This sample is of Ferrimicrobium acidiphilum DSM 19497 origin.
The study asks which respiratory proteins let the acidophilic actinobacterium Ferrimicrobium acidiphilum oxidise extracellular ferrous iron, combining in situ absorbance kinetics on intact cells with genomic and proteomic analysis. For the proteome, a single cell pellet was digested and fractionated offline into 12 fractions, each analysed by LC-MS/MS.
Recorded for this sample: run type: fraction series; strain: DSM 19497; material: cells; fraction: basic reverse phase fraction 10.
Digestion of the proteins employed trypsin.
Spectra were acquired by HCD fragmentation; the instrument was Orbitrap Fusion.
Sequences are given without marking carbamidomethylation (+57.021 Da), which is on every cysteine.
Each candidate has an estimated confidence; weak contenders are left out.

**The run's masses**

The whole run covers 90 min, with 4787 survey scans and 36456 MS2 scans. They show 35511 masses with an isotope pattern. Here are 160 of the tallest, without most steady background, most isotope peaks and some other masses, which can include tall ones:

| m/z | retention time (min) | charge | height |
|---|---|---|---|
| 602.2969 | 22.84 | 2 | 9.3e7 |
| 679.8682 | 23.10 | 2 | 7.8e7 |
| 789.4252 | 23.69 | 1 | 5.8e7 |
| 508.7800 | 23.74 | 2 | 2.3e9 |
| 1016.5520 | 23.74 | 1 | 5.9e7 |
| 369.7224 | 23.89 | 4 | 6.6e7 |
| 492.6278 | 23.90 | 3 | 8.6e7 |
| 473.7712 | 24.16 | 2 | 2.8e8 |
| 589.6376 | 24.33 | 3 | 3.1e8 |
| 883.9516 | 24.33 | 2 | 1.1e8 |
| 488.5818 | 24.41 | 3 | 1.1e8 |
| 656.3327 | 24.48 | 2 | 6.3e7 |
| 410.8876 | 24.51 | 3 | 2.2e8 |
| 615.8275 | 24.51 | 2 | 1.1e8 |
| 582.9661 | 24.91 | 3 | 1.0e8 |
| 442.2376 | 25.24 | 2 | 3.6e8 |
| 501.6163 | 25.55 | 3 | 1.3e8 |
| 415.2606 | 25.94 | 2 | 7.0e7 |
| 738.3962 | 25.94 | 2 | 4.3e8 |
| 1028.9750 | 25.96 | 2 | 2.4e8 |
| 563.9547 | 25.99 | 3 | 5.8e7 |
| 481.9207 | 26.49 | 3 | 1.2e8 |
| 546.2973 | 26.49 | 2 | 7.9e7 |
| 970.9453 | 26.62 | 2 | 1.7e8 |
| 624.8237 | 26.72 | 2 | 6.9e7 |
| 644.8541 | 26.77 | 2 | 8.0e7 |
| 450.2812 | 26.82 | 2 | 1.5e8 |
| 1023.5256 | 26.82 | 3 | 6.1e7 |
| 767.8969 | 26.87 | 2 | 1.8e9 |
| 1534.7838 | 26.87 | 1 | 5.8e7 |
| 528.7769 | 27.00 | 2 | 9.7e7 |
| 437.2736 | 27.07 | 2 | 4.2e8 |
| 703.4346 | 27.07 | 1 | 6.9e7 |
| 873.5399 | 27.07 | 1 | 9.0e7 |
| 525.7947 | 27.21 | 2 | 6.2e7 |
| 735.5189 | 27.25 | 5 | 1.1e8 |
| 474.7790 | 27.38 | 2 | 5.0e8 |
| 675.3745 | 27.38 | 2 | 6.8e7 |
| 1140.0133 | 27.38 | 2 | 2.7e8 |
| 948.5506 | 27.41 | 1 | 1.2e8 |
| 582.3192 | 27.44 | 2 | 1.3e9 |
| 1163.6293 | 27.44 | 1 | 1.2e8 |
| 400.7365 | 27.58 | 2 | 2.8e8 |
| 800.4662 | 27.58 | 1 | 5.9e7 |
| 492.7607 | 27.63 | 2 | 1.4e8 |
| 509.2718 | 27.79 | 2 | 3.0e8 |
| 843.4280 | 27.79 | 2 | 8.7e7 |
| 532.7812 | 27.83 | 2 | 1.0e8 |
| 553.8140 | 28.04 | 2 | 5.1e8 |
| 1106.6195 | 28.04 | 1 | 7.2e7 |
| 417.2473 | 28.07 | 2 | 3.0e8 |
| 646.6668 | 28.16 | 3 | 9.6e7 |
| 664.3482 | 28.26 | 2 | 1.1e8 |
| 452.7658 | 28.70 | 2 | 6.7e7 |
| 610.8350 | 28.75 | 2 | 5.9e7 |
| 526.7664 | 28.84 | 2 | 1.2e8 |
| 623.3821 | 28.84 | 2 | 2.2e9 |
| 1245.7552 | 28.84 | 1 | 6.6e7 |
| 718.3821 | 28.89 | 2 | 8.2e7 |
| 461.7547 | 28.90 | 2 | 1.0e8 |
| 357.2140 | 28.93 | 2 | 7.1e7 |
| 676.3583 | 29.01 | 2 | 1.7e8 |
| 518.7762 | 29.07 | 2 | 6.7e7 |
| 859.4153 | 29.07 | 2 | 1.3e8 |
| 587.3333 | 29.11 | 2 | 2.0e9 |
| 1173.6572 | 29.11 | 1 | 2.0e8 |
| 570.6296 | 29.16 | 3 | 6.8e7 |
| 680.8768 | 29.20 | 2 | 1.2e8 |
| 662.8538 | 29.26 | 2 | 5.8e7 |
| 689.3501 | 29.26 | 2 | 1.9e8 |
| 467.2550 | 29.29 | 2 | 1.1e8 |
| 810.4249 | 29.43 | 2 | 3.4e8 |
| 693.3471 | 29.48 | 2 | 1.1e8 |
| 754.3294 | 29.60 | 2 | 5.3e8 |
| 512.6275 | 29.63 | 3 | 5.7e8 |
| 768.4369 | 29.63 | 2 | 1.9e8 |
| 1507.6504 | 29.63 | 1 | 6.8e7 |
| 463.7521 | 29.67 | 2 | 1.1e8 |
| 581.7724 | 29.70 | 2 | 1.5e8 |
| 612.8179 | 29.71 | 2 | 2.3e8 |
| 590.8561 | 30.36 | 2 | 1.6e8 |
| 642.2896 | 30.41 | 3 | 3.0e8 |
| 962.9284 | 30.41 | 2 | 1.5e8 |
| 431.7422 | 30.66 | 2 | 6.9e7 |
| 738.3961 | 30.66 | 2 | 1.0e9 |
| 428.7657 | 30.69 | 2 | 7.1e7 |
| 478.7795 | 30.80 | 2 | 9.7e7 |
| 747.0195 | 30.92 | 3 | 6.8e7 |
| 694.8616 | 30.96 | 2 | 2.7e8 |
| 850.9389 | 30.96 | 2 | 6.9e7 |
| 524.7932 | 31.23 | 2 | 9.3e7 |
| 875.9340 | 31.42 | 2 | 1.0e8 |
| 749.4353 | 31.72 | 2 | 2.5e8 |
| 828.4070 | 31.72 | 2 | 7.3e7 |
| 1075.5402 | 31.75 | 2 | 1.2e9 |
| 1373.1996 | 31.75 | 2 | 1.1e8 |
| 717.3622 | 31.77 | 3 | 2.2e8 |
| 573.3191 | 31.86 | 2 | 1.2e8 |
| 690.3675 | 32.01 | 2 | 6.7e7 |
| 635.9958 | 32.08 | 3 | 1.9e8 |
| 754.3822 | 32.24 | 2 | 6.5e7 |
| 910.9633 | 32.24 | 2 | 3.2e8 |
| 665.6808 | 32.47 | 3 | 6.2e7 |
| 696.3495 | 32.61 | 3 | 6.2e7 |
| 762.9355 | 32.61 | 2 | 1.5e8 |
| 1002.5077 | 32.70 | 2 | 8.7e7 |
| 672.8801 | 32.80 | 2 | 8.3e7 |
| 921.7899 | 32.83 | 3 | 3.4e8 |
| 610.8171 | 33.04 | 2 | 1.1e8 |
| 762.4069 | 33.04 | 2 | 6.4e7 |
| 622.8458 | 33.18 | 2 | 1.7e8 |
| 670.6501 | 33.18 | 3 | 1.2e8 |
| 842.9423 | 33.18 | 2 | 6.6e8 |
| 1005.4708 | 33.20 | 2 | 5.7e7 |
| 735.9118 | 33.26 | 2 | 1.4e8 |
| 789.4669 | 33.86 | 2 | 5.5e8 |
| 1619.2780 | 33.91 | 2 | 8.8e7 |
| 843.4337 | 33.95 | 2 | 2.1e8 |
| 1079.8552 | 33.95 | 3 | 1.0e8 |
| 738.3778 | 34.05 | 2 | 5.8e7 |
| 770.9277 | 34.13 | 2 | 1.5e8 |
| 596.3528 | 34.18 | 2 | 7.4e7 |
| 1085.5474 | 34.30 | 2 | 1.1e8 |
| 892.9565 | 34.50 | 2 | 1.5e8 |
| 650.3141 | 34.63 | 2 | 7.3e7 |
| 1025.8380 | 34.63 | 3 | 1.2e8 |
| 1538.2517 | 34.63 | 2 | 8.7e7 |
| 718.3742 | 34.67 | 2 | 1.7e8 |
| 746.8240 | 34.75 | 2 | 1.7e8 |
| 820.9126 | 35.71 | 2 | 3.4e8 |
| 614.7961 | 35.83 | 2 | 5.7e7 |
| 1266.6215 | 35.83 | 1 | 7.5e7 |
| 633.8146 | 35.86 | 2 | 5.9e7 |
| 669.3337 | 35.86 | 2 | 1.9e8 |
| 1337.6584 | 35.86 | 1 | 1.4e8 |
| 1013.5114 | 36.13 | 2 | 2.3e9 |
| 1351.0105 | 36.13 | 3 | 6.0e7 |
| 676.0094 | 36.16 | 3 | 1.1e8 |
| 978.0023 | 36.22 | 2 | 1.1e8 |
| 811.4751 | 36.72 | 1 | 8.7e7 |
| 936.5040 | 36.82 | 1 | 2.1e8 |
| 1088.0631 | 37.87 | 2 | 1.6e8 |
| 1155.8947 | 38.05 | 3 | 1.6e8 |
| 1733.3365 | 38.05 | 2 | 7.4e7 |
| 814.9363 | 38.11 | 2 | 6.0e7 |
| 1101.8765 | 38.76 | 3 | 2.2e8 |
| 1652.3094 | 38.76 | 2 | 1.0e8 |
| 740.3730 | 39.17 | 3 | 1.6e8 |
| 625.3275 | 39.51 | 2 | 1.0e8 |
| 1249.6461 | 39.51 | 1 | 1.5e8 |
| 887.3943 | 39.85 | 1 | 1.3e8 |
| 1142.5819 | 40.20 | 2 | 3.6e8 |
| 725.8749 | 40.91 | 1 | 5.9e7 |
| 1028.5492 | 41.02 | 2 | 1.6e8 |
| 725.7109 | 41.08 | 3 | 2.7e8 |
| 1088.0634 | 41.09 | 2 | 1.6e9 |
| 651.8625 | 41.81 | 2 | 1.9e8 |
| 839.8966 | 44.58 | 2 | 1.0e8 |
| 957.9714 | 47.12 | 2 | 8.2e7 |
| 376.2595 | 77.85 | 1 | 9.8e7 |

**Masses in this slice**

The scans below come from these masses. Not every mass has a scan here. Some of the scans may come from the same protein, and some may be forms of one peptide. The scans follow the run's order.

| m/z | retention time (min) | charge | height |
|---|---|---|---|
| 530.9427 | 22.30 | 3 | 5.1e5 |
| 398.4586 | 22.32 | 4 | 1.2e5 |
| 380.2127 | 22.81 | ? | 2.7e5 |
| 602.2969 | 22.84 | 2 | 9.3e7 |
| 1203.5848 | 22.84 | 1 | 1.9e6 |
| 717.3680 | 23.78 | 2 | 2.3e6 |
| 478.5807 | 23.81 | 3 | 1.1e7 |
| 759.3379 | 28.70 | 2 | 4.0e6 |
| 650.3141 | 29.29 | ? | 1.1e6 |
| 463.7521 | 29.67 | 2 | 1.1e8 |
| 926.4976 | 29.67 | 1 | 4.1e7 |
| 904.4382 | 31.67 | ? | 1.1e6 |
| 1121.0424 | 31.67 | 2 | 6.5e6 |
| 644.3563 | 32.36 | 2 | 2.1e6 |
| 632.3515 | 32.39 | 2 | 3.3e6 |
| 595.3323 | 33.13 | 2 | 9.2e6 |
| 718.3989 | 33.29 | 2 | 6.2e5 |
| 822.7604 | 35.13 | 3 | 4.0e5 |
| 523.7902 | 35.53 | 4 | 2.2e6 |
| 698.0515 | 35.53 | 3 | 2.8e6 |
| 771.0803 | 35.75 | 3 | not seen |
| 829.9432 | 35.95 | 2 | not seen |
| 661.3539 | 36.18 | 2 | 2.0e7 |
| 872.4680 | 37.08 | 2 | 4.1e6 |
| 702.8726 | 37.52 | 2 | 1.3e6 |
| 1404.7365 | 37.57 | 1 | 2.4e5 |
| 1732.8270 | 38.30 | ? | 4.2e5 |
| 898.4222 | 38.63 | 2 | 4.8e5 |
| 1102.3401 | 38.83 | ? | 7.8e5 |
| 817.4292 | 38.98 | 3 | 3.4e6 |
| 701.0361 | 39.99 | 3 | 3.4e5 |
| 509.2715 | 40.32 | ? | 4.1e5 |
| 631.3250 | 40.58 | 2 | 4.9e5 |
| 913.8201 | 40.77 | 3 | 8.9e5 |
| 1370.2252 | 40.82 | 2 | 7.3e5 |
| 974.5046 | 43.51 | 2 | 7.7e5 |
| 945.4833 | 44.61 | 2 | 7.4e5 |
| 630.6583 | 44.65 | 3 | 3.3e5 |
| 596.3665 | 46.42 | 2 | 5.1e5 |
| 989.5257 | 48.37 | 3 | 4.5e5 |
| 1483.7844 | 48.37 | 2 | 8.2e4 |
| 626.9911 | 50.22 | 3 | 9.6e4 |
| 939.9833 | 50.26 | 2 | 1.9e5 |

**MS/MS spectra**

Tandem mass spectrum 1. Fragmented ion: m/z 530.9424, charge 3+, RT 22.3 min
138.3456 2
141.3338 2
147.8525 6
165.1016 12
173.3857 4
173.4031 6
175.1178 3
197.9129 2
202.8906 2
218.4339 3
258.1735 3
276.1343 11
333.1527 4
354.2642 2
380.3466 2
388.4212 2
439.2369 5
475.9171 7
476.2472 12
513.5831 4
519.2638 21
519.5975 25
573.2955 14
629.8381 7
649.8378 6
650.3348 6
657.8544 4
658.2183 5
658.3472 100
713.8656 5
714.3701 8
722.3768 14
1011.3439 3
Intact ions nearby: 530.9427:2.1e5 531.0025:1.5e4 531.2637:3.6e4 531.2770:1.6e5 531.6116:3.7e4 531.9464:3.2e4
Peptide: FQGISHNYQ(deam)ALRR 65%; or FQGISHN(deam)YQALRR 30%
The fragments leave the site open.
From: Uncharacterized protein (FEAC_06070, A0A0D8FWZ2)
Marked peaks, assuming the first: 175.12: y1 +R, 258.17: y4++ +ALR, 573.30: y9++, 629.84: y10++ +I, 658.35: y11++ +G, 439.24: y11+++, 722.38: y12++ +Q, 276.13: b2 +FQ, 333.15: b3 +G, 649.84: y11-NH3++, 713.87: y12-NH3++, 650.33: y11-NH3++ M+1, 714.37: y12-NH3++ M+1

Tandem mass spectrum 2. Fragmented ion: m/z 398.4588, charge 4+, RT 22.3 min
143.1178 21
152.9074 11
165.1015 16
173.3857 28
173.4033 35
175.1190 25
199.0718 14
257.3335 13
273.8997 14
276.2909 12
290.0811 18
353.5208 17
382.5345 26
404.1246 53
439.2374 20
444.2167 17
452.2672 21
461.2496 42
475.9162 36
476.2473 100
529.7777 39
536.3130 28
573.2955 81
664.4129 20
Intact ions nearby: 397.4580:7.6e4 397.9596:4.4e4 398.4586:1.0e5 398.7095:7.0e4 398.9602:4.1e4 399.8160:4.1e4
Peptide: FQGISHNYQ(deam)ALRR 45%; or FQGISHN(deam)YQALRR 35%; or other 20%
The fragments leave the site open.
From: Uncharacterized protein (FEAC_06070, A0A0D8FWZ2), if the peptide is right
Marked peaks, assuming the first: 175.12: y1 +R, 461.25: y7++, 529.78: y8++ +H, 353.52: y8+++, 573.30: y9++ +S, 382.53: y9+++, 439.24: y11+++ +GI

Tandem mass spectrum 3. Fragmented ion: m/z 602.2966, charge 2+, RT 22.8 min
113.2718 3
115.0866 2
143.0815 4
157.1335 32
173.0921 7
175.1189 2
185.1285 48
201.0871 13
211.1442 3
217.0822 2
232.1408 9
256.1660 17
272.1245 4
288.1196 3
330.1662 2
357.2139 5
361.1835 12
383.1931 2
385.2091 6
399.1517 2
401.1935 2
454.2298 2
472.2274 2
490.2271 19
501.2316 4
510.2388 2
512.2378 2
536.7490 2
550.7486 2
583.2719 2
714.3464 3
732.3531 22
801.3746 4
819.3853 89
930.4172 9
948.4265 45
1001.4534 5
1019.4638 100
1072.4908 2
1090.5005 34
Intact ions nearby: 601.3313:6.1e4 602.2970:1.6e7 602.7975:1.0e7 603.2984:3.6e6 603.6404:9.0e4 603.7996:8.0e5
Peptide: LAAESELEEGR 99%
From: Cell wall synthesis protein Wag31 (FEAC_18950, A0A0D8FTG4)
Marked peaks: 175.12: y1 +R, 232.14: y2 +G, 361.18: y3 +E, 490.23: y4 +E, 732.35: y6 +EL, 819.39: y7 +S, 948.43: y8 +E, 1019.46: y9 +A, 510.24: y9++, 1090.50: y10 +A, 185.13: b2 +LA, 256.17: b3 +A, 385.21: b4 +E, 714.35: y6-H2O, 801.37: y7-H2O, 401.19: y7-H2O++, 930.42: y8-H2O, 1001.45: y9-H2O, 501.23: y9-H2O++, 1072.49: y10-H2O, 536.75: y10-H2O++, 454.23: b5-H2O, 583.27: b6-H2O, 157.13: a2, 357.21: a4, 115.09: int AA-CO, 143.08: int AA, 173.09: int AE-CO, 201.09: int AE, 217.08: int ES, 272.12: int AAE, 288.12: int AES, 330.17: int SEL

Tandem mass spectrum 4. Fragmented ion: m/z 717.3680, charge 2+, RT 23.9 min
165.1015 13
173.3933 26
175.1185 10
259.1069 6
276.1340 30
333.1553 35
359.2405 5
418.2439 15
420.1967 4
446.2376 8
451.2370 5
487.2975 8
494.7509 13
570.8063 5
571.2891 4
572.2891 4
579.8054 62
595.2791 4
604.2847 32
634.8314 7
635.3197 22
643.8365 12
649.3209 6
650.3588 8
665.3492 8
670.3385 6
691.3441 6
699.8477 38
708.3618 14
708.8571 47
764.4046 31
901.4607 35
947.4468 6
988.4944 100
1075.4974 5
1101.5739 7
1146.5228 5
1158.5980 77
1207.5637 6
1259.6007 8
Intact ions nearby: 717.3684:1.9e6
Peptide: FQGISHNYQALR 99%
From: Uncharacterized protein (FEAC_06070, A0A0D8FWZ2)
Marked peaks: 175.12: y1 +R, 359.24: y3 +AL, 487.30: y4 +Q, 650.36: y5 +Y, 764.40: y6 +N, 901.46: y7 +H, 451.24: y7++, 988.49: y8 +S, 494.75: y8++, 1101.57: y9 +I, 1158.60: y10 +G, 579.81: y10++, 643.84: y11++ +Q, 276.13: b2 +FQ, 333.16: b3 +G, 446.24: b4 +I, 670.34: b6 +SH, 947.45: b8 +NY, 1075.50: b9 +Q, 1146.52: b10 +A, 1259.60: b11 +L, 570.81: y10-H2O++, 571.29: y10-NH3++, 634.83: y11-H2O++, 635.32: y11-NH3++, 259.11: b2-NH3, 418.24: a4, 708.36: precursor-H2O++, 708.86: precursor-NH3++

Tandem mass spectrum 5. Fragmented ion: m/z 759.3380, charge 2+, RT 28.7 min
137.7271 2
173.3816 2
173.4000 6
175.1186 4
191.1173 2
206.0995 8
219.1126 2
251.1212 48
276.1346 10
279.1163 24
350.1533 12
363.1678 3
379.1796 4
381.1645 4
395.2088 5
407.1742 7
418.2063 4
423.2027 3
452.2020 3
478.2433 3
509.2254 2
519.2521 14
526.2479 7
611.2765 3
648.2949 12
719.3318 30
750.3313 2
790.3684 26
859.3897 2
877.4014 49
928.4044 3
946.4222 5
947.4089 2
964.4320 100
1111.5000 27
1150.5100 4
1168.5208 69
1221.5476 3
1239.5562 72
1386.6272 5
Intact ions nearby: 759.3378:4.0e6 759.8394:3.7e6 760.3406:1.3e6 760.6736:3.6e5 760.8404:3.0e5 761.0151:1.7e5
Peptide: MFAGFSSAAETNER 99%
From: Methylmalonyl-CoA mutase large subunit (mutB, A0A0D8FW88)
Marked peaks: 175.12: y1 +R, 418.21: y3 +NE, 519.25: y4 +T, 648.29: y5 +E, 719.33: y6 +A, 790.37: y7 +A, 877.40: y8 +S, 964.43: y9 +S, 1111.50: y10 +F, 1168.52: y11 +G, 1239.56: y12 +A, 1386.63: y13 +F, 279.12: b2 +MF, 350.15: b3 +A, 407.17: b4 +G, 859.39: y8-H2O, 946.42: y9-H2O, 947.41: y9-NH3, 1150.51: y11-H2O, 1221.55: y12-H2O, 611.28: y12-H2O++, 251.12: a2, 379.18: a4, 750.33: precursor-H2O++, 191.12: int FA-CO, 219.11: int FA, 276.13: int FAG, 363.17: int AGFS, 423.20: int FAGF

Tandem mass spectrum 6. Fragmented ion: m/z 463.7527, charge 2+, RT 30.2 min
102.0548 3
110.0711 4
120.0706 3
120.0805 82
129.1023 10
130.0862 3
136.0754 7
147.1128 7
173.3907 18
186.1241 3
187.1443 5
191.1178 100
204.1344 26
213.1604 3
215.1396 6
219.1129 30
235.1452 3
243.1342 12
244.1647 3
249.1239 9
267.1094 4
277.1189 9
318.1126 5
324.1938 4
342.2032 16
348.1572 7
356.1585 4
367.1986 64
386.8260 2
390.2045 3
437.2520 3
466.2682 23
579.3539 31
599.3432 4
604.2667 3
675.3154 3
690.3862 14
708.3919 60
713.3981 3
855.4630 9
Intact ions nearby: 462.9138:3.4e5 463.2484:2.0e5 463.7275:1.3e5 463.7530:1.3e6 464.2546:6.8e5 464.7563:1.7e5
Peptide: AFELVYGK 99%
From: Acyl carrier protein (acpP2, A0A0D8FUJ8)
Marked peaks: 147.11: y1 +K, 204.13: y2 +G, 367.20: y3 +Y, 466.27: y4 +V, 579.35: y5 +L, 708.39: y6 +E, 855.46: y7 +F, 219.11: b2 +AF, 348.16: b3 +E, 129.10: y1-H2O, 130.09: y1-NH3, 186.12: y2-H2O, 690.39: y6-H2O, 191.12: a2, 213.16: int LV, 215.14: int EL-CO, 243.13: int EL, 249.12: int FE-CO, 277.12: int FE, 324.19: int ELV-H2O, 342.20: int ELV, 390.20: int FEL, 102.05: imm E, 120.08: imm F, 136.08: imm Y

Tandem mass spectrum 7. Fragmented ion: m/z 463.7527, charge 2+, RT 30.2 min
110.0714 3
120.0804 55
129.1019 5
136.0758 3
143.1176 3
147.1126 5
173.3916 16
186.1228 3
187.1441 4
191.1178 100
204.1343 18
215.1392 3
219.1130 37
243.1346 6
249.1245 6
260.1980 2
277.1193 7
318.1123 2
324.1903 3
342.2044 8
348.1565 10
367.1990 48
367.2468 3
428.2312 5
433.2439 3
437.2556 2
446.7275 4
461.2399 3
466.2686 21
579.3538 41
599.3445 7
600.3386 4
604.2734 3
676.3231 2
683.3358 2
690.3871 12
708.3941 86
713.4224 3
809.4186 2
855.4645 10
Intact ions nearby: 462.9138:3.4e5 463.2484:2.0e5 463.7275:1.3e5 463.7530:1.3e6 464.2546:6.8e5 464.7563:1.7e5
Same precursor as scan 6 and at about the same time. Shared peaks include scan 6's b3, y1, y2, y3, y4, y5, y6 and y7.
Peptide: AFELVYGK 99%
From: Acyl carrier protein (acpP2, A0A0D8FUJ8)
Marked peaks: 147.11: y1 +K, 204.13: y2 +G, 367.20: y3 +Y, 466.27: y4 +V, 579.35: y5 +L, 708.39: y6 +E, 855.46: y7 +F, 428.23: y7++, 219.11: b2 +AF, 348.16: b3 +E, 461.24: b4 +L, 129.10: y1-H2O, 186.12: y2-H2O, 690.39: y6-H2O, 191.12: a2, 433.24: a4, 215.14: int EL-CO, 243.13: int EL, 249.12: int FE-CO, 277.12: int FE, 324.19: int ELV-H2O, 342.20: int ELV, 120.08: imm F, 136.08: imm Y

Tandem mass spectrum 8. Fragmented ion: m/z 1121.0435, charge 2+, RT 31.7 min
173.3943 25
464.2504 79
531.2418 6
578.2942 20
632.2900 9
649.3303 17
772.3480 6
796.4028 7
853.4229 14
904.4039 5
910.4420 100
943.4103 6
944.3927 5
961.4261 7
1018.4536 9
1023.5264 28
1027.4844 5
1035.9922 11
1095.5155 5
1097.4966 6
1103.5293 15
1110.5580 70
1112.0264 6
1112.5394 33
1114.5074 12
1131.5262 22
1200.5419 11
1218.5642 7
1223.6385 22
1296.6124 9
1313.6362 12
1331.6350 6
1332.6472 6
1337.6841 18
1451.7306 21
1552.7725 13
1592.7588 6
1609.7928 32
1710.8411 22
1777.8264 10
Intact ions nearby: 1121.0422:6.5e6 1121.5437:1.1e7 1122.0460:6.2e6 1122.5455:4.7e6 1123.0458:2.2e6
Peptide: AVSGSETGTNNLSIGGFANPGYK 99%
From: Flagellar hook protein FlgE (flgE, A0A0D8FTH9)
Marked peaks: 464.25: y4, 578.29: y5 +N, 649.33: y6 +A, 796.40: y7 +F, 853.42: y8 +G, 910.44: y9 +G, 1023.53: y10 +I, 1110.56: y11 +S, 1223.64: y12 +L, 1337.68: y13 +N, 1451.73: y14 +N, 1552.77: y15 +T, 1609.79: y16 +G, 1710.84: y17 +T, 1035.99: y21++, 531.24: b6, 632.29: b7 +T, 904.40: b10 +GTN, 1018.45: b11 +N, 1131.53: b12 +L, 1218.56: b13 +S, 1331.64: b14 +I, 1592.76: b17 +GGF, 1777.83: b19 +AN, 1027.48: y21-NH3++, 772.35: b9-H2O, 1114.51: b12-NH3, 1200.54: b13-H2O, 1313.64: b14-H2O, 1103.53: a12, 1112.03: precursor-H2O++, 1112.54: precursor-NH3++, 1332.65: b14 M+1

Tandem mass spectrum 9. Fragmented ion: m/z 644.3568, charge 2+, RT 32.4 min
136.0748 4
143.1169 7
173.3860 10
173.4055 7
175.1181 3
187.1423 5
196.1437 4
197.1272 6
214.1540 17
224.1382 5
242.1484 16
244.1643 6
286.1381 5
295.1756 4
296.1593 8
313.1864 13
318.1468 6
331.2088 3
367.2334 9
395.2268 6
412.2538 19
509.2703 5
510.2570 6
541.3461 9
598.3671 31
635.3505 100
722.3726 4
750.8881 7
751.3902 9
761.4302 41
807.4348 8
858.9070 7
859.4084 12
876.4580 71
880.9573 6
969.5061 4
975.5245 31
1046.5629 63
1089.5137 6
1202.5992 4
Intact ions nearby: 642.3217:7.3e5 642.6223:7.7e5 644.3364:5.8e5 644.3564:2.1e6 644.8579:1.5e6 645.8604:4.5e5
Peptide: QLAVDYGPLGVR 99%
From: 3-oxoacyl-[acyl-carrier-protein] reductase FabG (fabG2, A0A0D8FW55)
Marked peaks: 175.12: y1 +R, 331.21: y3 +GV, 541.35: y5 +PL, 598.37: y6 +G, 761.43: y7 +Y, 876.46: y8 +D, 975.52: y9 +V, 1046.56: y10 +A, 242.15: b2 +QL, 313.19: b3 +A, 412.25: b4 +V, 224.14: b2-H2O, 295.18: b3-H2O, 296.16: b3-NH3, 395.23: b4-NH3, 509.27: b5-H2O, 510.26: b5-NH3, 214.15: a2, 635.35: precursor-H2O++, 286.14: int AVD, 318.15: int YGP, 367.23: int PLGV, 136.07: imm Y

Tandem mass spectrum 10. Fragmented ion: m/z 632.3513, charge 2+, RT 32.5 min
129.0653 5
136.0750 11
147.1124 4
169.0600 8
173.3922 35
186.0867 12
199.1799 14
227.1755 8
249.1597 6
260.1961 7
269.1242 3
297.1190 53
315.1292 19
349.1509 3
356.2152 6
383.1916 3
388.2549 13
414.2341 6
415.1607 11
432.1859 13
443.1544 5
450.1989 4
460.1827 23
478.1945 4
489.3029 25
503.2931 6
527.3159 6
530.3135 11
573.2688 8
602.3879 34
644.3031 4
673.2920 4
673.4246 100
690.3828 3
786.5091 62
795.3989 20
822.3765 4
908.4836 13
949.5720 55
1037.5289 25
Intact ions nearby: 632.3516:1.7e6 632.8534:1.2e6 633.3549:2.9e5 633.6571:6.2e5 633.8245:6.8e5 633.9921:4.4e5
Peptide: EGQYLALTGALK 99%
From: RNA polymerase-associated protein RapA (rapA, A0A0D8FVN3)
Marked peaks: 147.11: y1 +K, 260.20: y2 +L, 388.25: y4 +GA, 489.30: y5 +T, 602.39: y6 +L, 673.42: y7 +A, 786.51: y8 +L, 949.57: y9 +Y, 315.13: b3 +EGQ, 478.19: b4 +Y, 530.31: y10-H2O++, 169.06: b2-H2O, 297.12: b3-H2O, 460.18: b4-H2O, 573.27: b5-H2O, 644.30: b6-H2O, 450.20: a4, 129.07: int GA, 186.09: int GQ, 349.15: int GQY, 136.08: imm Y
Probable second peptide in the scan: LIELYESGAIR, 2+, precursor 632.35. Ions: 227.18: b2, 356.22: b3, 503.29: y5, 795.40: y7, 908.48: y8, 1037.53: y9

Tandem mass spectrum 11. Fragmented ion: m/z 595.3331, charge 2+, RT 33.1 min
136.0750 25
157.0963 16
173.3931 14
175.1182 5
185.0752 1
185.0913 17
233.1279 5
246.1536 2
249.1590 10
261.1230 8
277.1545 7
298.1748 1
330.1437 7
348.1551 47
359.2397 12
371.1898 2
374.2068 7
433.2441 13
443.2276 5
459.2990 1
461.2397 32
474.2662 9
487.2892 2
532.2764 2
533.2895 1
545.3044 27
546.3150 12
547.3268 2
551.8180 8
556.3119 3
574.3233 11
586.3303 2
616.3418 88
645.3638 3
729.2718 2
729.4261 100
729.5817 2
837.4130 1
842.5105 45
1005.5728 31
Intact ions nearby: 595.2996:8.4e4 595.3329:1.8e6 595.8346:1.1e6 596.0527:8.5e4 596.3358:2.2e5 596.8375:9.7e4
Peptide: SPYLIAADLAR 99%
From: Signal recognition particle protein (ffh, A0A0D8FVN2)
Marked peaks: 175.12: y1 +R, 246.15: y2 +A, 359.24: y3 +L, 474.27: y4 +D, 545.30: y5 +A, 616.34: y6 +A, 729.43: y7 +I, 842.51: y8 +L, 1005.57: y9 +Y, 551.82: y10++ +P, 185.09: b2 +SP, 348.16: b3 +Y, 461.24: b4 +L, 574.32: b5 +I, 645.36: b6 +A, 330.14: b3-H2O, 443.23: b4-H2O, 556.31: b5-H2O, 157.10: a2, 433.24: a4, 586.33: precursor-H2O++, 233.13: int PY-CO, 249.16: int YL-CO, 261.12: int PY, 277.15: int YL, 371.19: int IAAD, 374.21: int PYL, 487.29: int PYLI, 136.08: imm Y

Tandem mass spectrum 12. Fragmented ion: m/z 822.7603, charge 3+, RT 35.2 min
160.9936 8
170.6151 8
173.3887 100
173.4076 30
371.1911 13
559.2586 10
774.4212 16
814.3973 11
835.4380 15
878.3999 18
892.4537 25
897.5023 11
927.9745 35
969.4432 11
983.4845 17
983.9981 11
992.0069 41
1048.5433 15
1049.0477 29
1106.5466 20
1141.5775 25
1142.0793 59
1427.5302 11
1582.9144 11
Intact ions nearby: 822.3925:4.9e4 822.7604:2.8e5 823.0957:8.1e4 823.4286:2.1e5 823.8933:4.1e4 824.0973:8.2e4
Peptide: ALADLQADARDPEVNLM(ox)EPLIR 90%
From: Methylmalonyl-CoA mutase large subunit (mutB, A0A0D8FW88)
Marked peaks: 774.42: y6, 892.45: y15++, 927.97: y16++ +A, 992.01: y17++ +Q, 1048.54: y18++ +L, 1141.58: y20++ +AD, 371.19: b4, 983.48: y17-NH3++, 1049.05: y18++ M+1, 1142.08: y20++ M+1

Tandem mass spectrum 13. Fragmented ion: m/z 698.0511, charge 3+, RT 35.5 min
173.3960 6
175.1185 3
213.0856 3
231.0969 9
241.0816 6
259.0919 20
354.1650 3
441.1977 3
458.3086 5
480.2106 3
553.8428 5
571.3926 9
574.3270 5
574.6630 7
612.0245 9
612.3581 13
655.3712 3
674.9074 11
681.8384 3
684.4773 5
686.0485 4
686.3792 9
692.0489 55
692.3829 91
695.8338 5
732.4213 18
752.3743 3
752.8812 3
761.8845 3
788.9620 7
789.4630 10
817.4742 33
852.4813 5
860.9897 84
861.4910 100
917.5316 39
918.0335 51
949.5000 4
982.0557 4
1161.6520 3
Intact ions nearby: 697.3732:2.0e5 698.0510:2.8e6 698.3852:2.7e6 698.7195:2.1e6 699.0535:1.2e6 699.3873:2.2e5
Peptide: EEISGLDLERQ(deam)HLIGILR 95%
From: Cell wall synthesis protein Wag31 (FEAC_18950, A0A0D8FTG4)
Marked peaks: 175.12: y1 +R, 458.31: y4 +GIL, 571.39: y5 +I, 684.48: y6 +L, 553.84: y9++ +RQ(deam)H, 674.91: y11++ +LE, 732.42: y12++ +D, 788.96: y13++ +L, 817.47: y14++ +G, 860.99: y15++ +S, 574.33: y15+++, 917.53: y16++ +I, 612.02: y16+++, 982.06: y17++ +E, 259.09: b2 +EE, 852.48: y15-NH3++, 241.08: b2-H2O, 354.17: b3-H2O, 441.20: b4-H2O, 695.83: b12-H2O++, 752.37: b13-H2O++, 231.10: a2, 692.05: precursor-H2O+++, 692.38: precursor-NH3+++, 574.66: y15+++ M+1, 612.36: y16+++ M+1, 752.88: b13-H2O++ M+1, 789.46: y13++ M+1, 861.49: y15++ M+1, 918.03: y16++ M+1

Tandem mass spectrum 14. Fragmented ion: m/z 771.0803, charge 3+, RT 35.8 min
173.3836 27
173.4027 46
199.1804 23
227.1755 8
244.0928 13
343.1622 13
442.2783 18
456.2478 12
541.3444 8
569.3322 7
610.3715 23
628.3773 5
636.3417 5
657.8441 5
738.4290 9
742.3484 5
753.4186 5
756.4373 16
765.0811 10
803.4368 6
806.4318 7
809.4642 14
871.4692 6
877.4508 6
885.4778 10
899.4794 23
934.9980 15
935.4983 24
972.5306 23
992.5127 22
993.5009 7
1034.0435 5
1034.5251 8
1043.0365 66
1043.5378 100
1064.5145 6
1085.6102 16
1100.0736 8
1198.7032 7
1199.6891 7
Peptide: LLTDAGESRLEQIESQVPLGR 90%
From: 3-oxoacyl-[acyl-carrier-protein] reductase FabG1 (fabG12, A0A0D8FS18)
Marked peaks: 442.28: y4, 541.34: y5 +V, 756.44: y7 +SQ, 885.48: y8 +E, 899.48: y16++, 935.00: y17++ +A, 992.51: y18++ +D, 1043.04: y19++ +T, 227.18: b2 +LL, 738.43: y7-H2O, 1034.53: y19-NH3++, 199.18: a2, 765.08: precursor-H2O+++, 935.50: y17++ M+1, 1043.54: y19++ M+1
Probable second peptide in the scan: DQVLLYAQPGALPR, 2+, precursor 770.93. Ions: 244.09: b2, 343.16: b3, 456.25: b4, 569.33: b5, 610.37: y6, 803.44: b7, 809.46: y8, 972.53: y9, 1085.61: y10, 1198.70: y11

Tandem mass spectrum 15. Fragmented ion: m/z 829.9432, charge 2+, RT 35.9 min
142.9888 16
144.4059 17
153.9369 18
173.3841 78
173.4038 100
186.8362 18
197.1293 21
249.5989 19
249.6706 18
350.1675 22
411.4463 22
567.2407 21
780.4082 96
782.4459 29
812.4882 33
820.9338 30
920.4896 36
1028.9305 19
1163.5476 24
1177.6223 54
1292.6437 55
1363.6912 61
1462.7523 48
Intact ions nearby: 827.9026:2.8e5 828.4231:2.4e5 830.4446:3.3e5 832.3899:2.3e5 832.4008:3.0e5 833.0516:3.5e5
Peptide: VPVADGSLTDVTMVVR 90%
From: Glyceraldehyde-3-phosphate dehydrogenase 2 (gap2, A0A0D8FX59)
Marked peaks: 920.49: y8, 1177.62: y11 +GSL, 1292.64: y12 +D, 1363.69: y13 +A, 1462.75: y14 +V, 780.41: y15++ +P, 197.13: b2 +VP, 820.93: precursor-H2O++

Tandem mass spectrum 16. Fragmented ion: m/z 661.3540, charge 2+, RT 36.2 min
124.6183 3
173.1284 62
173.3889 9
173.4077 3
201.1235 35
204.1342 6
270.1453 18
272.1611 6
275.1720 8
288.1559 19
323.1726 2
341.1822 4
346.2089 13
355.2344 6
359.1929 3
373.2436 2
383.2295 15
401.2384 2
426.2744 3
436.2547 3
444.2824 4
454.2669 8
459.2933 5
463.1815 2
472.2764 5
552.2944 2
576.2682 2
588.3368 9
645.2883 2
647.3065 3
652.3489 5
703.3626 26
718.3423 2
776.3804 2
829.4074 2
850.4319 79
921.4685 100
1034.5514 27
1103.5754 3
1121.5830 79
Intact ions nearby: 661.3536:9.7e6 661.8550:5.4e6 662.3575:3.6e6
Peptide: SLSLAFDEIAAGK 99%
From: DNA-directed RNA polymerase subunit omega (rpoZ, A0A0D8FST9)
Marked peaks: 204.13: y2 +GK, 275.17: y3 +A, 346.21: y4 +A, 459.29: y5 +I, 588.34: y6 +E, 703.36: y7 +D, 850.43: y8 +F, 921.47: y9 +A, 1034.55: y10 +L, 1121.58: y11 +S, 201.12: b2 +SL, 288.16: b3 +S, 401.24: b4 +L, 472.28: b5 +A, 1103.58: y11-H2O, 552.29: y11-H2O++, 270.15: b3-H2O, 383.23: b4-H2O, 454.27: b5-H2O, 173.13: a2, 373.24: a4, 444.28: a5, 652.35: precursor-H2O++, 272.16: int SLA, 463.18: int AFDE

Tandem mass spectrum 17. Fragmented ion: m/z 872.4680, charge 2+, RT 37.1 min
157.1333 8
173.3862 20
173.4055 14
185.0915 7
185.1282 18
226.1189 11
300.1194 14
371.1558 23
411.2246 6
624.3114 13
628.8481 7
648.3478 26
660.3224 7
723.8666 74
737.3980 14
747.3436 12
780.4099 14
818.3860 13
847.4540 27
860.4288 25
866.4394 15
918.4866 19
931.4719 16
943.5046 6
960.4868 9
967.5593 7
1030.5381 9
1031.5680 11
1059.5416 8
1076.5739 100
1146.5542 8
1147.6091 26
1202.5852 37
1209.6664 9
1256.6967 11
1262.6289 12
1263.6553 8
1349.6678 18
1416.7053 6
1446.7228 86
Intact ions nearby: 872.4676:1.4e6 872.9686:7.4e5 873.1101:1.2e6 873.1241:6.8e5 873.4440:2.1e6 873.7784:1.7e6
Peptide: ALLPSDAPIELAYQSR 99%
From: Coproporphyrin III ferrochelatase (hemH, A0A0D8FWQ5)
Marked peaks: 624.31: y5, 737.40: y6 +L, 866.44: y7 +E, 1076.57: y9 +PI, 1147.61: y10 +A, 1262.63: y11 +D, 1349.67: y12 +S, 1446.72: y13 +P, 723.87: y13++, 780.41: y14++ +L, 185.13: b2 +AL, 1059.54: y9-NH3, 157.13: a2, 185.09: int PS, 300.12: int PSD, 371.16: int PSDA, 411.22: int APIE

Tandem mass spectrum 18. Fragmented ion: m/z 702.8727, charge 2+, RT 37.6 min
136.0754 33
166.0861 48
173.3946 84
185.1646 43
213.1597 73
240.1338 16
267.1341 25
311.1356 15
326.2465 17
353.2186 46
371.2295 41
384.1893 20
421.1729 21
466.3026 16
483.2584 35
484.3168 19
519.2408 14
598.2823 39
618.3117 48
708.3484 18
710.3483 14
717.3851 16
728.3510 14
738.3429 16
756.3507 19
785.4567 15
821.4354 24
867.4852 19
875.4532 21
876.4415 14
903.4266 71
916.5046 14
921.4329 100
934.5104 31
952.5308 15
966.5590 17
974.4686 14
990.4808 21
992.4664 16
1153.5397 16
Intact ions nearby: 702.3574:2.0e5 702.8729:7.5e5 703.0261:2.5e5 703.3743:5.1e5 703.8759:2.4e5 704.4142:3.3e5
Peptide: VLISAPATNVDGTF 99%
From: Glyceraldehyde-3-phosphate dehydrogenase 2 (gap2, A0A0D8FX59)
Marked peaks: 166.09: y1 +F, 267.13: y2 +T, 921.43: y9, 992.47: y10 +A, 213.16: b2 +VL, 326.25: b3 +I, 484.32: b5 +SA, 867.49: b9, 966.56: b10 +V, 421.17: y4-H2O, 903.43: y9-H2O, 974.47: y10-H2O, 466.30: b5-H2O, 185.16: a2, 240.13: int APA, 384.19: int PATN, 483.26: int PATNV, 598.28: int PATNVD

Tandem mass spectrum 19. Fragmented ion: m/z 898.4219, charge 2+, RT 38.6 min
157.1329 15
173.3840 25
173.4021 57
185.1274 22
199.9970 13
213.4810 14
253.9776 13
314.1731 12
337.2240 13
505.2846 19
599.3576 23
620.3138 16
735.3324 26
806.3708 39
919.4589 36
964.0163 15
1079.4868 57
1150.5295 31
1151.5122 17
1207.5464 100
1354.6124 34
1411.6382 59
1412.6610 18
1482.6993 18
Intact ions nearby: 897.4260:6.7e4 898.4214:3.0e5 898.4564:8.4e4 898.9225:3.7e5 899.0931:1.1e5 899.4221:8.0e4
Peptide: LAEAGFGACLADDMGLGK 99%
From: RNA polymerase-associated protein RapA (rapA, A0A0D8FVN3)
Marked peaks: 505.28: y5, 620.31: y6 +D, 735.33: y7 +D, 806.37: y8 +A, 919.46: y9 +L, 1079.49: y10 +C, 1150.53: y11 +A, 1207.55: y12 +G, 1354.61: y13 +F, 1411.64: y14 +G, 1482.70: y15 +A, 185.13: b2 +LA, 314.17: b3 +E, 157.13: a2

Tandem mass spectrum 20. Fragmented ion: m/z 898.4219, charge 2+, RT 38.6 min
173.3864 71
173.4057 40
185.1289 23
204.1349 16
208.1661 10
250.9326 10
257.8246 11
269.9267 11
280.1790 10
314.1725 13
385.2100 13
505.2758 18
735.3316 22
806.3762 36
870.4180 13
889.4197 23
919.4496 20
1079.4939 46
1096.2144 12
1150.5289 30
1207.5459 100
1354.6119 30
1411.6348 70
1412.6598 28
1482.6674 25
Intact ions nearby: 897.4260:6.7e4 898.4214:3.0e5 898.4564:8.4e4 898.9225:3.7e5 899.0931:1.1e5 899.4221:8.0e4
Same precursor as scan 19 and at about the same time. The peaks in common include that scan's y8, y9, y10, y11, y12, y13, y14 and y15.
Peptide: LAEAGFGACLADDMGLGK 99%
From: RNA polymerase-associated protein RapA (rapA, A0A0D8FVN3)
Marked peaks: 204.13: y2 +GK, 505.28: y5 +MGL, 735.33: y7 +DD, 806.38: y8 +A, 919.45: y9 +L, 1079.49: y10 +C, 1150.53: y11 +A, 1207.55: y12 +G, 1354.61: y13 +F, 1411.63: y14 +G, 1482.67: y15 +A, 185.13: b2 +LA, 314.17: b3 +E, 385.21: b4 +A, 889.42: precursor-H2O++

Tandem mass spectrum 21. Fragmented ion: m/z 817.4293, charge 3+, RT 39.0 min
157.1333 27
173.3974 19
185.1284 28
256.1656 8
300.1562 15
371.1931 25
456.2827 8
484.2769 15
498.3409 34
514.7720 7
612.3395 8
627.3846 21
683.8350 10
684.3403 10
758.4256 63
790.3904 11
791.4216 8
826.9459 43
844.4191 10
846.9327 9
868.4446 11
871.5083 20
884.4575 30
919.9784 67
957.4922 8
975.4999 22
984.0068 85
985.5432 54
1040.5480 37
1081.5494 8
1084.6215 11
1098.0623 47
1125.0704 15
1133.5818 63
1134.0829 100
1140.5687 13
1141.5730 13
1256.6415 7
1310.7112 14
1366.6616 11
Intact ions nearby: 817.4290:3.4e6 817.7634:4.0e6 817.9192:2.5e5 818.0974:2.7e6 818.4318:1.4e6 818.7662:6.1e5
Against scan 12, the neutral mass is about 15.99 Da lighter. Shared peaks include scan 12's b4. Shifted by that mass, divided by the ion's charge: scan 12's y6 to 758.43, y15++ to 884.46, y16++ to 919.98, y17++ to 984.01, y18++ to 1040.55.
Peptide: ALADLQADARDPEVNLMEPLIR 99%
From: Methylmalonyl-CoA mutase large subunit (mutB, A0A0D8FW88)
Marked peaks: 498.34: y4, 627.38: y5 +E, 758.43: y6 +M, 871.51: y7 +L, 985.54: y8 +N, 1084.62: y9 +V, 1310.71: y11 +PE, 791.42: y13++ +RD, 826.95: y14++ +A, 884.46: y15++ +D, 919.98: y16++ +A, 984.01: y17++ +Q, 1040.55: y18++ +L, 1098.06: y19++ +D, 1133.58: y20++ +A, 185.13: b2 +AL, 256.17: b3 +A, 371.19: b4 +D, 484.28: b5 +L, 612.34: b6 +Q, 1140.57: b11, 1366.66: b13 +PE, 683.84: b13++, 790.39: b15++ +VN, 846.93: b16++ +L, 975.50: y17-NH3++, 1125.07: y20-NH3++, 157.13: a2, 456.28: a5, 300.16: int LAD, 684.34: int PEVNLM, 1134.08: y20++ M+1, 1141.57: b11 M+1

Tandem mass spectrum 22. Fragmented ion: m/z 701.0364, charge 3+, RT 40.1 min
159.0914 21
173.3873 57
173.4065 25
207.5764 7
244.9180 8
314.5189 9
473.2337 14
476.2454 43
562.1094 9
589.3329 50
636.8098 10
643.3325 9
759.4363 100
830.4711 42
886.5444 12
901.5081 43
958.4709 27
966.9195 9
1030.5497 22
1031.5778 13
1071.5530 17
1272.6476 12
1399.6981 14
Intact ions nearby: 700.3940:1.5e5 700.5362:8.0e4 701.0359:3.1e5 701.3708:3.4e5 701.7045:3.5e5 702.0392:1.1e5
Peptide: VKSDAAWAELEAAGLLVSDR 90%
From: RNA polymerase-associated protein RapA (rapA, A0A0D8FVN3)
Marked peaks: 476.25: y4, 589.33: y5 +L, 759.44: y7 +GL, 830.47: y8 +A, 901.51: y9 +A, 1030.55: y10 +E, 958.47: b9, 1071.55: b10 +L, 1399.70: b14, 159.09: imm W

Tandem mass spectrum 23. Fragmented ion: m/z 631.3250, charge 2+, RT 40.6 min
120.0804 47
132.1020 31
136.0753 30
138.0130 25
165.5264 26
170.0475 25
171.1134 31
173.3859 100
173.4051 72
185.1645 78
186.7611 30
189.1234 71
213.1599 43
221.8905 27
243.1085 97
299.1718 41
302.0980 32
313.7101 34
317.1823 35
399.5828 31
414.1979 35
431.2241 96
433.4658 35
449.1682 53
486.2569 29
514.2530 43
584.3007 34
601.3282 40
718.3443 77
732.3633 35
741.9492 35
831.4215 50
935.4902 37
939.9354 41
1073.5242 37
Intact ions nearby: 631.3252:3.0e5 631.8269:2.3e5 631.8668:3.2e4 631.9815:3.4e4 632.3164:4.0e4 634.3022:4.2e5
Peptide: VLDDAFGINQGL 99%
From: Glyceraldehyde-3-phosphate dehydrogenase 2 (gap2, A0A0D8FX59)
Marked peaks: 132.10: y1 +L, 189.12: y2 +G, 317.18: y3 +Q, 431.22: y4 +N, 601.33: y6 +GI, 213.16: b2 +VL, 514.25: b5 +DDA, 718.34: b7 +FG, 831.42: b8 +I, 1073.52: b10 +NQ, 171.11: y2-H2O, 299.17: y3-H2O, 414.20: y4-NH3, 584.30: y6-NH3, 185.16: a2, 486.26: a5, 243.11: int NQ, 302.10: int DDA, 449.17: int DDAF, 120.08: imm F

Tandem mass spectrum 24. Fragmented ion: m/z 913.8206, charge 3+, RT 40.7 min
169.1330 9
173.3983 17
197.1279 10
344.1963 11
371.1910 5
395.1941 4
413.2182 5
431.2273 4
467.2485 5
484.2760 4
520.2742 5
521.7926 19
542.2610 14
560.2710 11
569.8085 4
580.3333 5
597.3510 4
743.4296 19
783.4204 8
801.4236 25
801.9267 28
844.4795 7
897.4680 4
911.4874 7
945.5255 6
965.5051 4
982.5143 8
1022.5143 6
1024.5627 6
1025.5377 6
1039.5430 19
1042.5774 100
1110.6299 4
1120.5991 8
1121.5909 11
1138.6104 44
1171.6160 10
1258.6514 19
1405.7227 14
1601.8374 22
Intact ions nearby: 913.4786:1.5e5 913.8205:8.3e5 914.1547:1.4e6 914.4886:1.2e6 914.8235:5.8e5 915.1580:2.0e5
Peptide: QLEILGEQAGVPVFSEPTTPVEVATK 99%
From: Signal recognition particle protein (ffh, A0A0D8FVN2)
Marked peaks: 743.43: y7, 844.48: y8 +T, 945.53: y9 +T, 1042.58: y10 +P, 521.79: y10++, 1171.62: y11 +E, 1258.65: y12 +S, 1405.72: y13 +F, 1601.84: y15 +PV, 801.42: y15++, 371.19: b3 +QLE, 484.28: b4 +I, 783.42: b7 +LGE, 911.49: b8 +Q, 982.51: b9 +A, 1039.54: b10 +G, 1138.61: b11 +V, 1024.56: y10-H2O, 467.25: b4-NH3, 580.33: b5-NH3, 965.51: b9-NH3, 1022.51: b10-NH3, 1120.60: b11-H2O, 1121.59: b11-NH3, 169.13: int VP-CO, 197.13: int VP, 344.20: int PVF, 431.23: int PVFS, 560.27: int PVFSE, 801.93: y15++ M+1

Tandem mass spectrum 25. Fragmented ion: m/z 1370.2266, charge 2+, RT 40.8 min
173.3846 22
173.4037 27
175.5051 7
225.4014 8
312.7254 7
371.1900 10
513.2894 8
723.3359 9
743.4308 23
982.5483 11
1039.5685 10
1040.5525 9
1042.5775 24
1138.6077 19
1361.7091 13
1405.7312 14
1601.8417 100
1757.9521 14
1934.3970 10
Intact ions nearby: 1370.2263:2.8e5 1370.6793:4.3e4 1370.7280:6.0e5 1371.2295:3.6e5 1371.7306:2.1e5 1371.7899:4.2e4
Same neutral mass as scan 24, at another charge and at about the same time. Recurring here: that scan's b3, b11, y7, y10, y13 and y15.
Peptide: QLEILGEQAGVPVFSEPTTPVEVATK 60%; or other 40%
From: Signal recognition particle protein (ffh, A0A0D8FVN2), if the peptide is right
Marked peaks: 743.43: y7, 1042.58: y10 +PTT, 1405.73: y13 +FSE, 1601.84: y15 +PV, 1757.95: y17 +GV, 371.19: b3 +QLE, 1138.61: b11, 1361.71: precursor-NH3++

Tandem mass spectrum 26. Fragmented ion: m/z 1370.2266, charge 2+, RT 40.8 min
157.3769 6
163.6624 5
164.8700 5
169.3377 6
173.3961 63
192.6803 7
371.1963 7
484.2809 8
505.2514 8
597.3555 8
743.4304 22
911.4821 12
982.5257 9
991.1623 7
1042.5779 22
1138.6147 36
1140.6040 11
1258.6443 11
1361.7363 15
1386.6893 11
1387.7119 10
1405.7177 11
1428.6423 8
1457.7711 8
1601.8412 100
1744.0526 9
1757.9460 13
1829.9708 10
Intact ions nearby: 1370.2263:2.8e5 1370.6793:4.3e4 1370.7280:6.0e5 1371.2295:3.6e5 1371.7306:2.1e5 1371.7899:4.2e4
Same neutral mass as scan 24, in a different charge state and at about the same time. The peaks in common include scan 24's b8, b9, b11, y7, y10, y12, y13 and y15.
Peptide: QLEILGEQAGVPVFSEPTTPVEVATK 90%
From: Signal recognition particle protein (ffh, A0A0D8FVN2)
Marked peaks: 743.43: y7, 1042.58: y10 +PTT, 1258.64: y12 +SE, 1405.72: y13 +F, 1601.84: y15 +PV, 1757.95: y17 +GV, 371.20: b3 +QLE, 484.28: b4 +I, 597.36: b5 +L, 911.48: b8 +GEQ, 982.53: b9 +A, 1138.61: b11 +GV, 1387.71: y13-H2O, 1361.74: precursor-NH3++

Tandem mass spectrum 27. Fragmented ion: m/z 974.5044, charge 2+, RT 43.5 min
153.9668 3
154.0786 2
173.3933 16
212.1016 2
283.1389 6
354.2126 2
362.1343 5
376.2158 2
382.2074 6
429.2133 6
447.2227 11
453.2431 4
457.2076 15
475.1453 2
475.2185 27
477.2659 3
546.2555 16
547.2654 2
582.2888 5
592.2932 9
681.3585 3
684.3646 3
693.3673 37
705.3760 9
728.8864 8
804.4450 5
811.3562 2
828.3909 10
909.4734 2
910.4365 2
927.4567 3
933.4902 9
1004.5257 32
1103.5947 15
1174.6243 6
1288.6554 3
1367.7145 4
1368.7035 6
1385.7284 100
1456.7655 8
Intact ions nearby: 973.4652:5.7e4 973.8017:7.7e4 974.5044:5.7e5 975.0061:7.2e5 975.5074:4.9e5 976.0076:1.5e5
Peptide: no reliable match

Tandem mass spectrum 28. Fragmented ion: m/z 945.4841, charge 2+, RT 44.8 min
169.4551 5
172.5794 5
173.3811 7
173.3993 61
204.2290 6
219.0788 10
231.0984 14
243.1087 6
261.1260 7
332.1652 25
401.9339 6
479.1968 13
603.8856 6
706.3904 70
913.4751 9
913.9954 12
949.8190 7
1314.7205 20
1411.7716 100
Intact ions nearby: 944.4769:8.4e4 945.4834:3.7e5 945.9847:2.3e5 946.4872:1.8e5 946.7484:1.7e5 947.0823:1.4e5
Peptide: SMLM(ox)PPIEVLLEETGSK 90%
From: DNA-directed RNA polymerase subunit omega (rpoZ, A0A0D8FST9)
Marked peaks: 1314.72: y12, 1411.77: y13 +P, 706.39: y13++, 219.08: b2 +SM, 332.17: b3 +L, 479.20: b4 +M(ox), 231.10: int ET, 261.13: int LM(ox)

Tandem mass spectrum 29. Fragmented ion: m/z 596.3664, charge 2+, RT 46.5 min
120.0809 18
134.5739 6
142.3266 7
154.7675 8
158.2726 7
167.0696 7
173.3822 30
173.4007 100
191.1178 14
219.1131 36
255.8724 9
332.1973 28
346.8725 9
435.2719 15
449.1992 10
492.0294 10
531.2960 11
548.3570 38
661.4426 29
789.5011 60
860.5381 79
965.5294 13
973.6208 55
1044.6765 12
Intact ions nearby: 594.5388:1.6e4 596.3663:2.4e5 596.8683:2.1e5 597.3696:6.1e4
Peptide: FALAQILFLR 99%
From: RNA polymerase-associated protein RapA (rapA, A0A0D8FVN3)
Marked peaks: 435.27: y3 +FLR, 548.36: y4 +L, 661.44: y5 +I, 789.50: y6 +Q, 860.54: y7 +A, 973.62: y8 +L, 219.11: b2 +FA, 332.20: b3 +L, 531.30: b5 +AQ, 191.12: a2, 120.08: imm F

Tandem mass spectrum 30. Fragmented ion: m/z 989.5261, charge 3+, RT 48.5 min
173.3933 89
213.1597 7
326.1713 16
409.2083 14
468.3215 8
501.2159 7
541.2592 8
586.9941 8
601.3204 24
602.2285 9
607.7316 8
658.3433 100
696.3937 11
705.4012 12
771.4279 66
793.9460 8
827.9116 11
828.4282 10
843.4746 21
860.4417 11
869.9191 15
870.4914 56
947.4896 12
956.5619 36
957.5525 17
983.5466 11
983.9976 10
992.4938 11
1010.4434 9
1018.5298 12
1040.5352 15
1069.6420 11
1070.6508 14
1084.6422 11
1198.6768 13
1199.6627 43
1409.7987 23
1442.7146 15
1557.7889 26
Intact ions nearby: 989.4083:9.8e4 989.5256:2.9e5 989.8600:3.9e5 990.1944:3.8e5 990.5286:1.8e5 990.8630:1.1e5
Peptide: IVVGVNNFILEDEDPIDTLVIGPEVEK 99%
From: Methylmalonyl-CoA mutase large subunit (mutB, A0A0D8FW88)
Marked peaks: 601.32: y5, 658.34: y6 +G, 771.43: y7 +I, 870.49: y8 +V, 1084.64: y10 +TL, 1199.66: y11 +D, 1409.80: y13 +PI, 705.40: y13++, 213.16: b2 +IV, 468.32: b5 +VGV, 696.39: b7 +NN, 843.47: b8 +F, 956.56: b9 +I, 1069.64: b10 +L, 1198.68: b11 +E, 1557.79: b14 +DED, 326.17: int DPI, 1070.65: b10 M+1

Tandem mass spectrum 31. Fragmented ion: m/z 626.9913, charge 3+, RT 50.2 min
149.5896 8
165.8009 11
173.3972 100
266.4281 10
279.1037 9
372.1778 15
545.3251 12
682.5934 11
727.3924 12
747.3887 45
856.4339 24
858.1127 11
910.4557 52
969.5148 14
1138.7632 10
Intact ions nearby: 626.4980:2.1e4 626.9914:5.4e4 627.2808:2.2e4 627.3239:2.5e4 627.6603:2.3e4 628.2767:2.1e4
Peptide: LLEELEEIYSDLDGLK 90%
From: HTH-type transcriptional regulator GltC (gltC1, A0A0D8FUU1)
Marked peaks: 545.33: y5, 747.39: y7 +SD, 910.46: y8 +Y, 727.39: b6, 856.43: b7 +E, 969.51: b8 +I, 372.18: int LEE

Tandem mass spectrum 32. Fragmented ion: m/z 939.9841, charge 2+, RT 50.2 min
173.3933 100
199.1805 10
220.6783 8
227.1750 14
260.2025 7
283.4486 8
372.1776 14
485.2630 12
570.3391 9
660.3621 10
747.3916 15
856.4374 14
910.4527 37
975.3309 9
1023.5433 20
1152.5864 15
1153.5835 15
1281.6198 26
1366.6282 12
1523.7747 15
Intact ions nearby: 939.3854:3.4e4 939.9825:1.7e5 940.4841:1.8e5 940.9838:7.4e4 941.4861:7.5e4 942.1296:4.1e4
The same neutral mass as scan 31, in a different charge state and at about the same time. The peaks in common include that scan's b7, y7 and y8.
Peptide: LLEELEEIYSDLDGLK 99%
From: HTH-type transcriptional regulator GltC (gltC1, A0A0D8FUU1)
Marked peaks: 260.20: y2 +LK, 660.36: y6, 747.39: y7 +S, 910.45: y8 +Y, 1023.54: y9 +I, 1152.59: y10 +E, 1281.62: y11 +E, 1523.77: y13 +EL, 227.18: b2 +LL, 485.26: b4 +EE, 856.44: b7 +LEE, 199.18: a2, 372.18: int LEE, 1153.58: y10 M+1

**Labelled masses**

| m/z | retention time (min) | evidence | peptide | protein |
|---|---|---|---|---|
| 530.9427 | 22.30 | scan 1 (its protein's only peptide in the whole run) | FQGISHNYQ(deam)ALRR (site uncertain) | Uncharacterized protein (A0A0D8FWZ2) (rests on one peptide) |
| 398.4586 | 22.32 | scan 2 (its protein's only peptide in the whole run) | FQGISHNYQ(deam)ALRR (only a guess) | Uncharacterized protein (A0A0D8FWZ2), if the peptide is right (rests on one peptide) |
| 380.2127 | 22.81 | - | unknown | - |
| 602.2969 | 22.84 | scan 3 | LAAESELEEGR | Cell wall synthesis protein Wag31 (A0A0D8FTG4) |
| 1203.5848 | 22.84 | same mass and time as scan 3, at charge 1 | LAAESELEEGR | Cell wall synthesis protein Wag31 (A0A0D8FTG4) |
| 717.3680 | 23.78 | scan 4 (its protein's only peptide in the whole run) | FQGISHNYQALR | Uncharacterized protein (A0A0D8FWZ2) (rests on one peptide) |
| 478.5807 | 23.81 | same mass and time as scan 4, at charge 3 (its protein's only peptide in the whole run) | FQGISHNYQALR | Uncharacterized protein (A0A0D8FWZ2) (rests on one peptide) |
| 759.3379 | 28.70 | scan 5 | MFAGFSSAAETNER | mutB |
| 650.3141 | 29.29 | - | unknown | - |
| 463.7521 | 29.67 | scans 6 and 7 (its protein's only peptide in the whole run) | AFELVYGK | acpP2 (rests on one peptide) |
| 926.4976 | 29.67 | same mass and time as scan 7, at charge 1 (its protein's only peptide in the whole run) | AFELVYGK | acpP2 (rests on one peptide) |
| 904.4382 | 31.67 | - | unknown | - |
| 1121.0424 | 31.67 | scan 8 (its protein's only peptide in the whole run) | AVSGSETGTNNLSIGGFANPGYK | flgE (rests on one peptide) |
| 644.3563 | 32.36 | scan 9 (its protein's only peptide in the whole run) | QLAVDYGPLGVR | fabG2 (rests on one peptide) |
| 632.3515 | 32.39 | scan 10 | EGQYLALTGALK | rapA |
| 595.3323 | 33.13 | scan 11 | SPYLIAADLAR | ffh |
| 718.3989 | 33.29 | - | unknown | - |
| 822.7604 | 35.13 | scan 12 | ALADLQADARDPEVNLM(ox)EPLIR | mutB |
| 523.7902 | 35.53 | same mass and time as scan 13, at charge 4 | EEISGLDLERQ(deam)HLIGILR | Cell wall synthesis protein Wag31 (A0A0D8FTG4) |
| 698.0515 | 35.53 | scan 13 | EEISGLDLERQ(deam)HLIGILR | Cell wall synthesis protein Wag31 (A0A0D8FTG4) |
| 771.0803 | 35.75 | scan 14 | LLTDAGESRLEQIESQVPLGR | fabG12 |
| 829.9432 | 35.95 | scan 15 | VPVADGSLTDVTMVVR | gap2 |
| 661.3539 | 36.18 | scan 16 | SLSLAFDEIAAGK | rpoZ |
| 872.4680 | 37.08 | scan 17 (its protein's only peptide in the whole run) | ALLPSDAPIELAYQSR | hemH (rests on one peptide) |
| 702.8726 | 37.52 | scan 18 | VLISAPATNVDGTF | gap2 |
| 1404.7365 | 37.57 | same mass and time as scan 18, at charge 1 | VLISAPATNVDGTF | gap2 |
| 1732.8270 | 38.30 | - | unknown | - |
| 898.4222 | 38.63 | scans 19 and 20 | LAEAGFGACLADDMGLGK | rapA |
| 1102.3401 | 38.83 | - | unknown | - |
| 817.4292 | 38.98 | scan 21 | ALADLQADARDPEVNLMEPLIR | mutB |
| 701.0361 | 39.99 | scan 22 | VKSDAAWAELEAAGLLVSDR | rapA |
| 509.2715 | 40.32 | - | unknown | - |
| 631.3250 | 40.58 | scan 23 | VLDDAFGINQGL | gap2 |
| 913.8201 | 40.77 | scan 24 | QLEILGEQAGVPVFSEPTTPVEVATK | ffh |
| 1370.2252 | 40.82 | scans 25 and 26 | QLEILGEQAGVPVFSEPTTPVEVATK | ffh |
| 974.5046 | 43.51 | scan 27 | unknown | - |
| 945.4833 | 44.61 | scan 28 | SMLM(ox)PPIEVLLEETGSK | rpoZ |
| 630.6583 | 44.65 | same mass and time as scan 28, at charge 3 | SMLM(ox)PPIEVLLEETGSK | rpoZ |
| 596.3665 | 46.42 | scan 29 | FALAQILFLR | rapA |
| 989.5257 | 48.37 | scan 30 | IVVGVNNFILEDEDPIDTLVIGPEVEK | mutB |
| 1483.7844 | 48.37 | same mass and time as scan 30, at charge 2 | IVVGVNNFILEDEDPIDTLVIGPEVEK | mutB |
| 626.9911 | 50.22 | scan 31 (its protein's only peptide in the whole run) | LLEELEEIYSDLDGLK | gltC1 (rests on one peptide) |
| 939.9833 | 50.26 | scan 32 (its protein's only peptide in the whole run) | LLEELEEIYSDLDGLK | gltC1 (rests on one peptide) |

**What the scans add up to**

- Scans 1 and 4: 2 peptides of Uncharacterized protein (FEAC_06070, A0A0D8FWZ2). These scans cover residues 128-140 of its 153 residues. Scan 2 may belong here too.
- Scans 3 and 13: 2 peptides of Cell wall synthesis protein Wag31 (FEAC_18950, A0A0D8FTG4). These scans cover residues 124-134 and 197-214 of its 735 residues.
- Scans 5, 12, 21 and 30: 3 peptides of Methylmalonyl-CoA mutase large subunit (mutB, A0A0D8FW88). These scans cover residues 75-88, 457-483 and 504-525 of its 552 residues.
- Scans 10, 19, 20, 22 and 29: 4 peptides of RNA polymerase-associated protein RapA (rapA, A0A0D8FVN3). These scans cover residues 33-52, 189-198, 796-807 and 888-905 of its 1333 residues.
- Scans 11, 24 and 26: 2 peptides of Signal recognition particle protein (ffh, A0A0D8FVN2). These scans cover residues 130-140 and 146-171 of its 444 residues. Scan 25 may belong here too.
- Scans 15, 18 and 23: 3 peptides of Glyceraldehyde-3-phosphate dehydrogenase 2 (gap2, A0A0D8FX59). These scans cover residues 118-131, 164-175 and 235-250 of its 343 residues.
- Scans 16 and 28: 2 peptides of DNA-directed RNA polymerase subunit omega (rpoZ, A0A0D8FST9). These scans cover residues 6-22 and 62-74 of its 95 residues.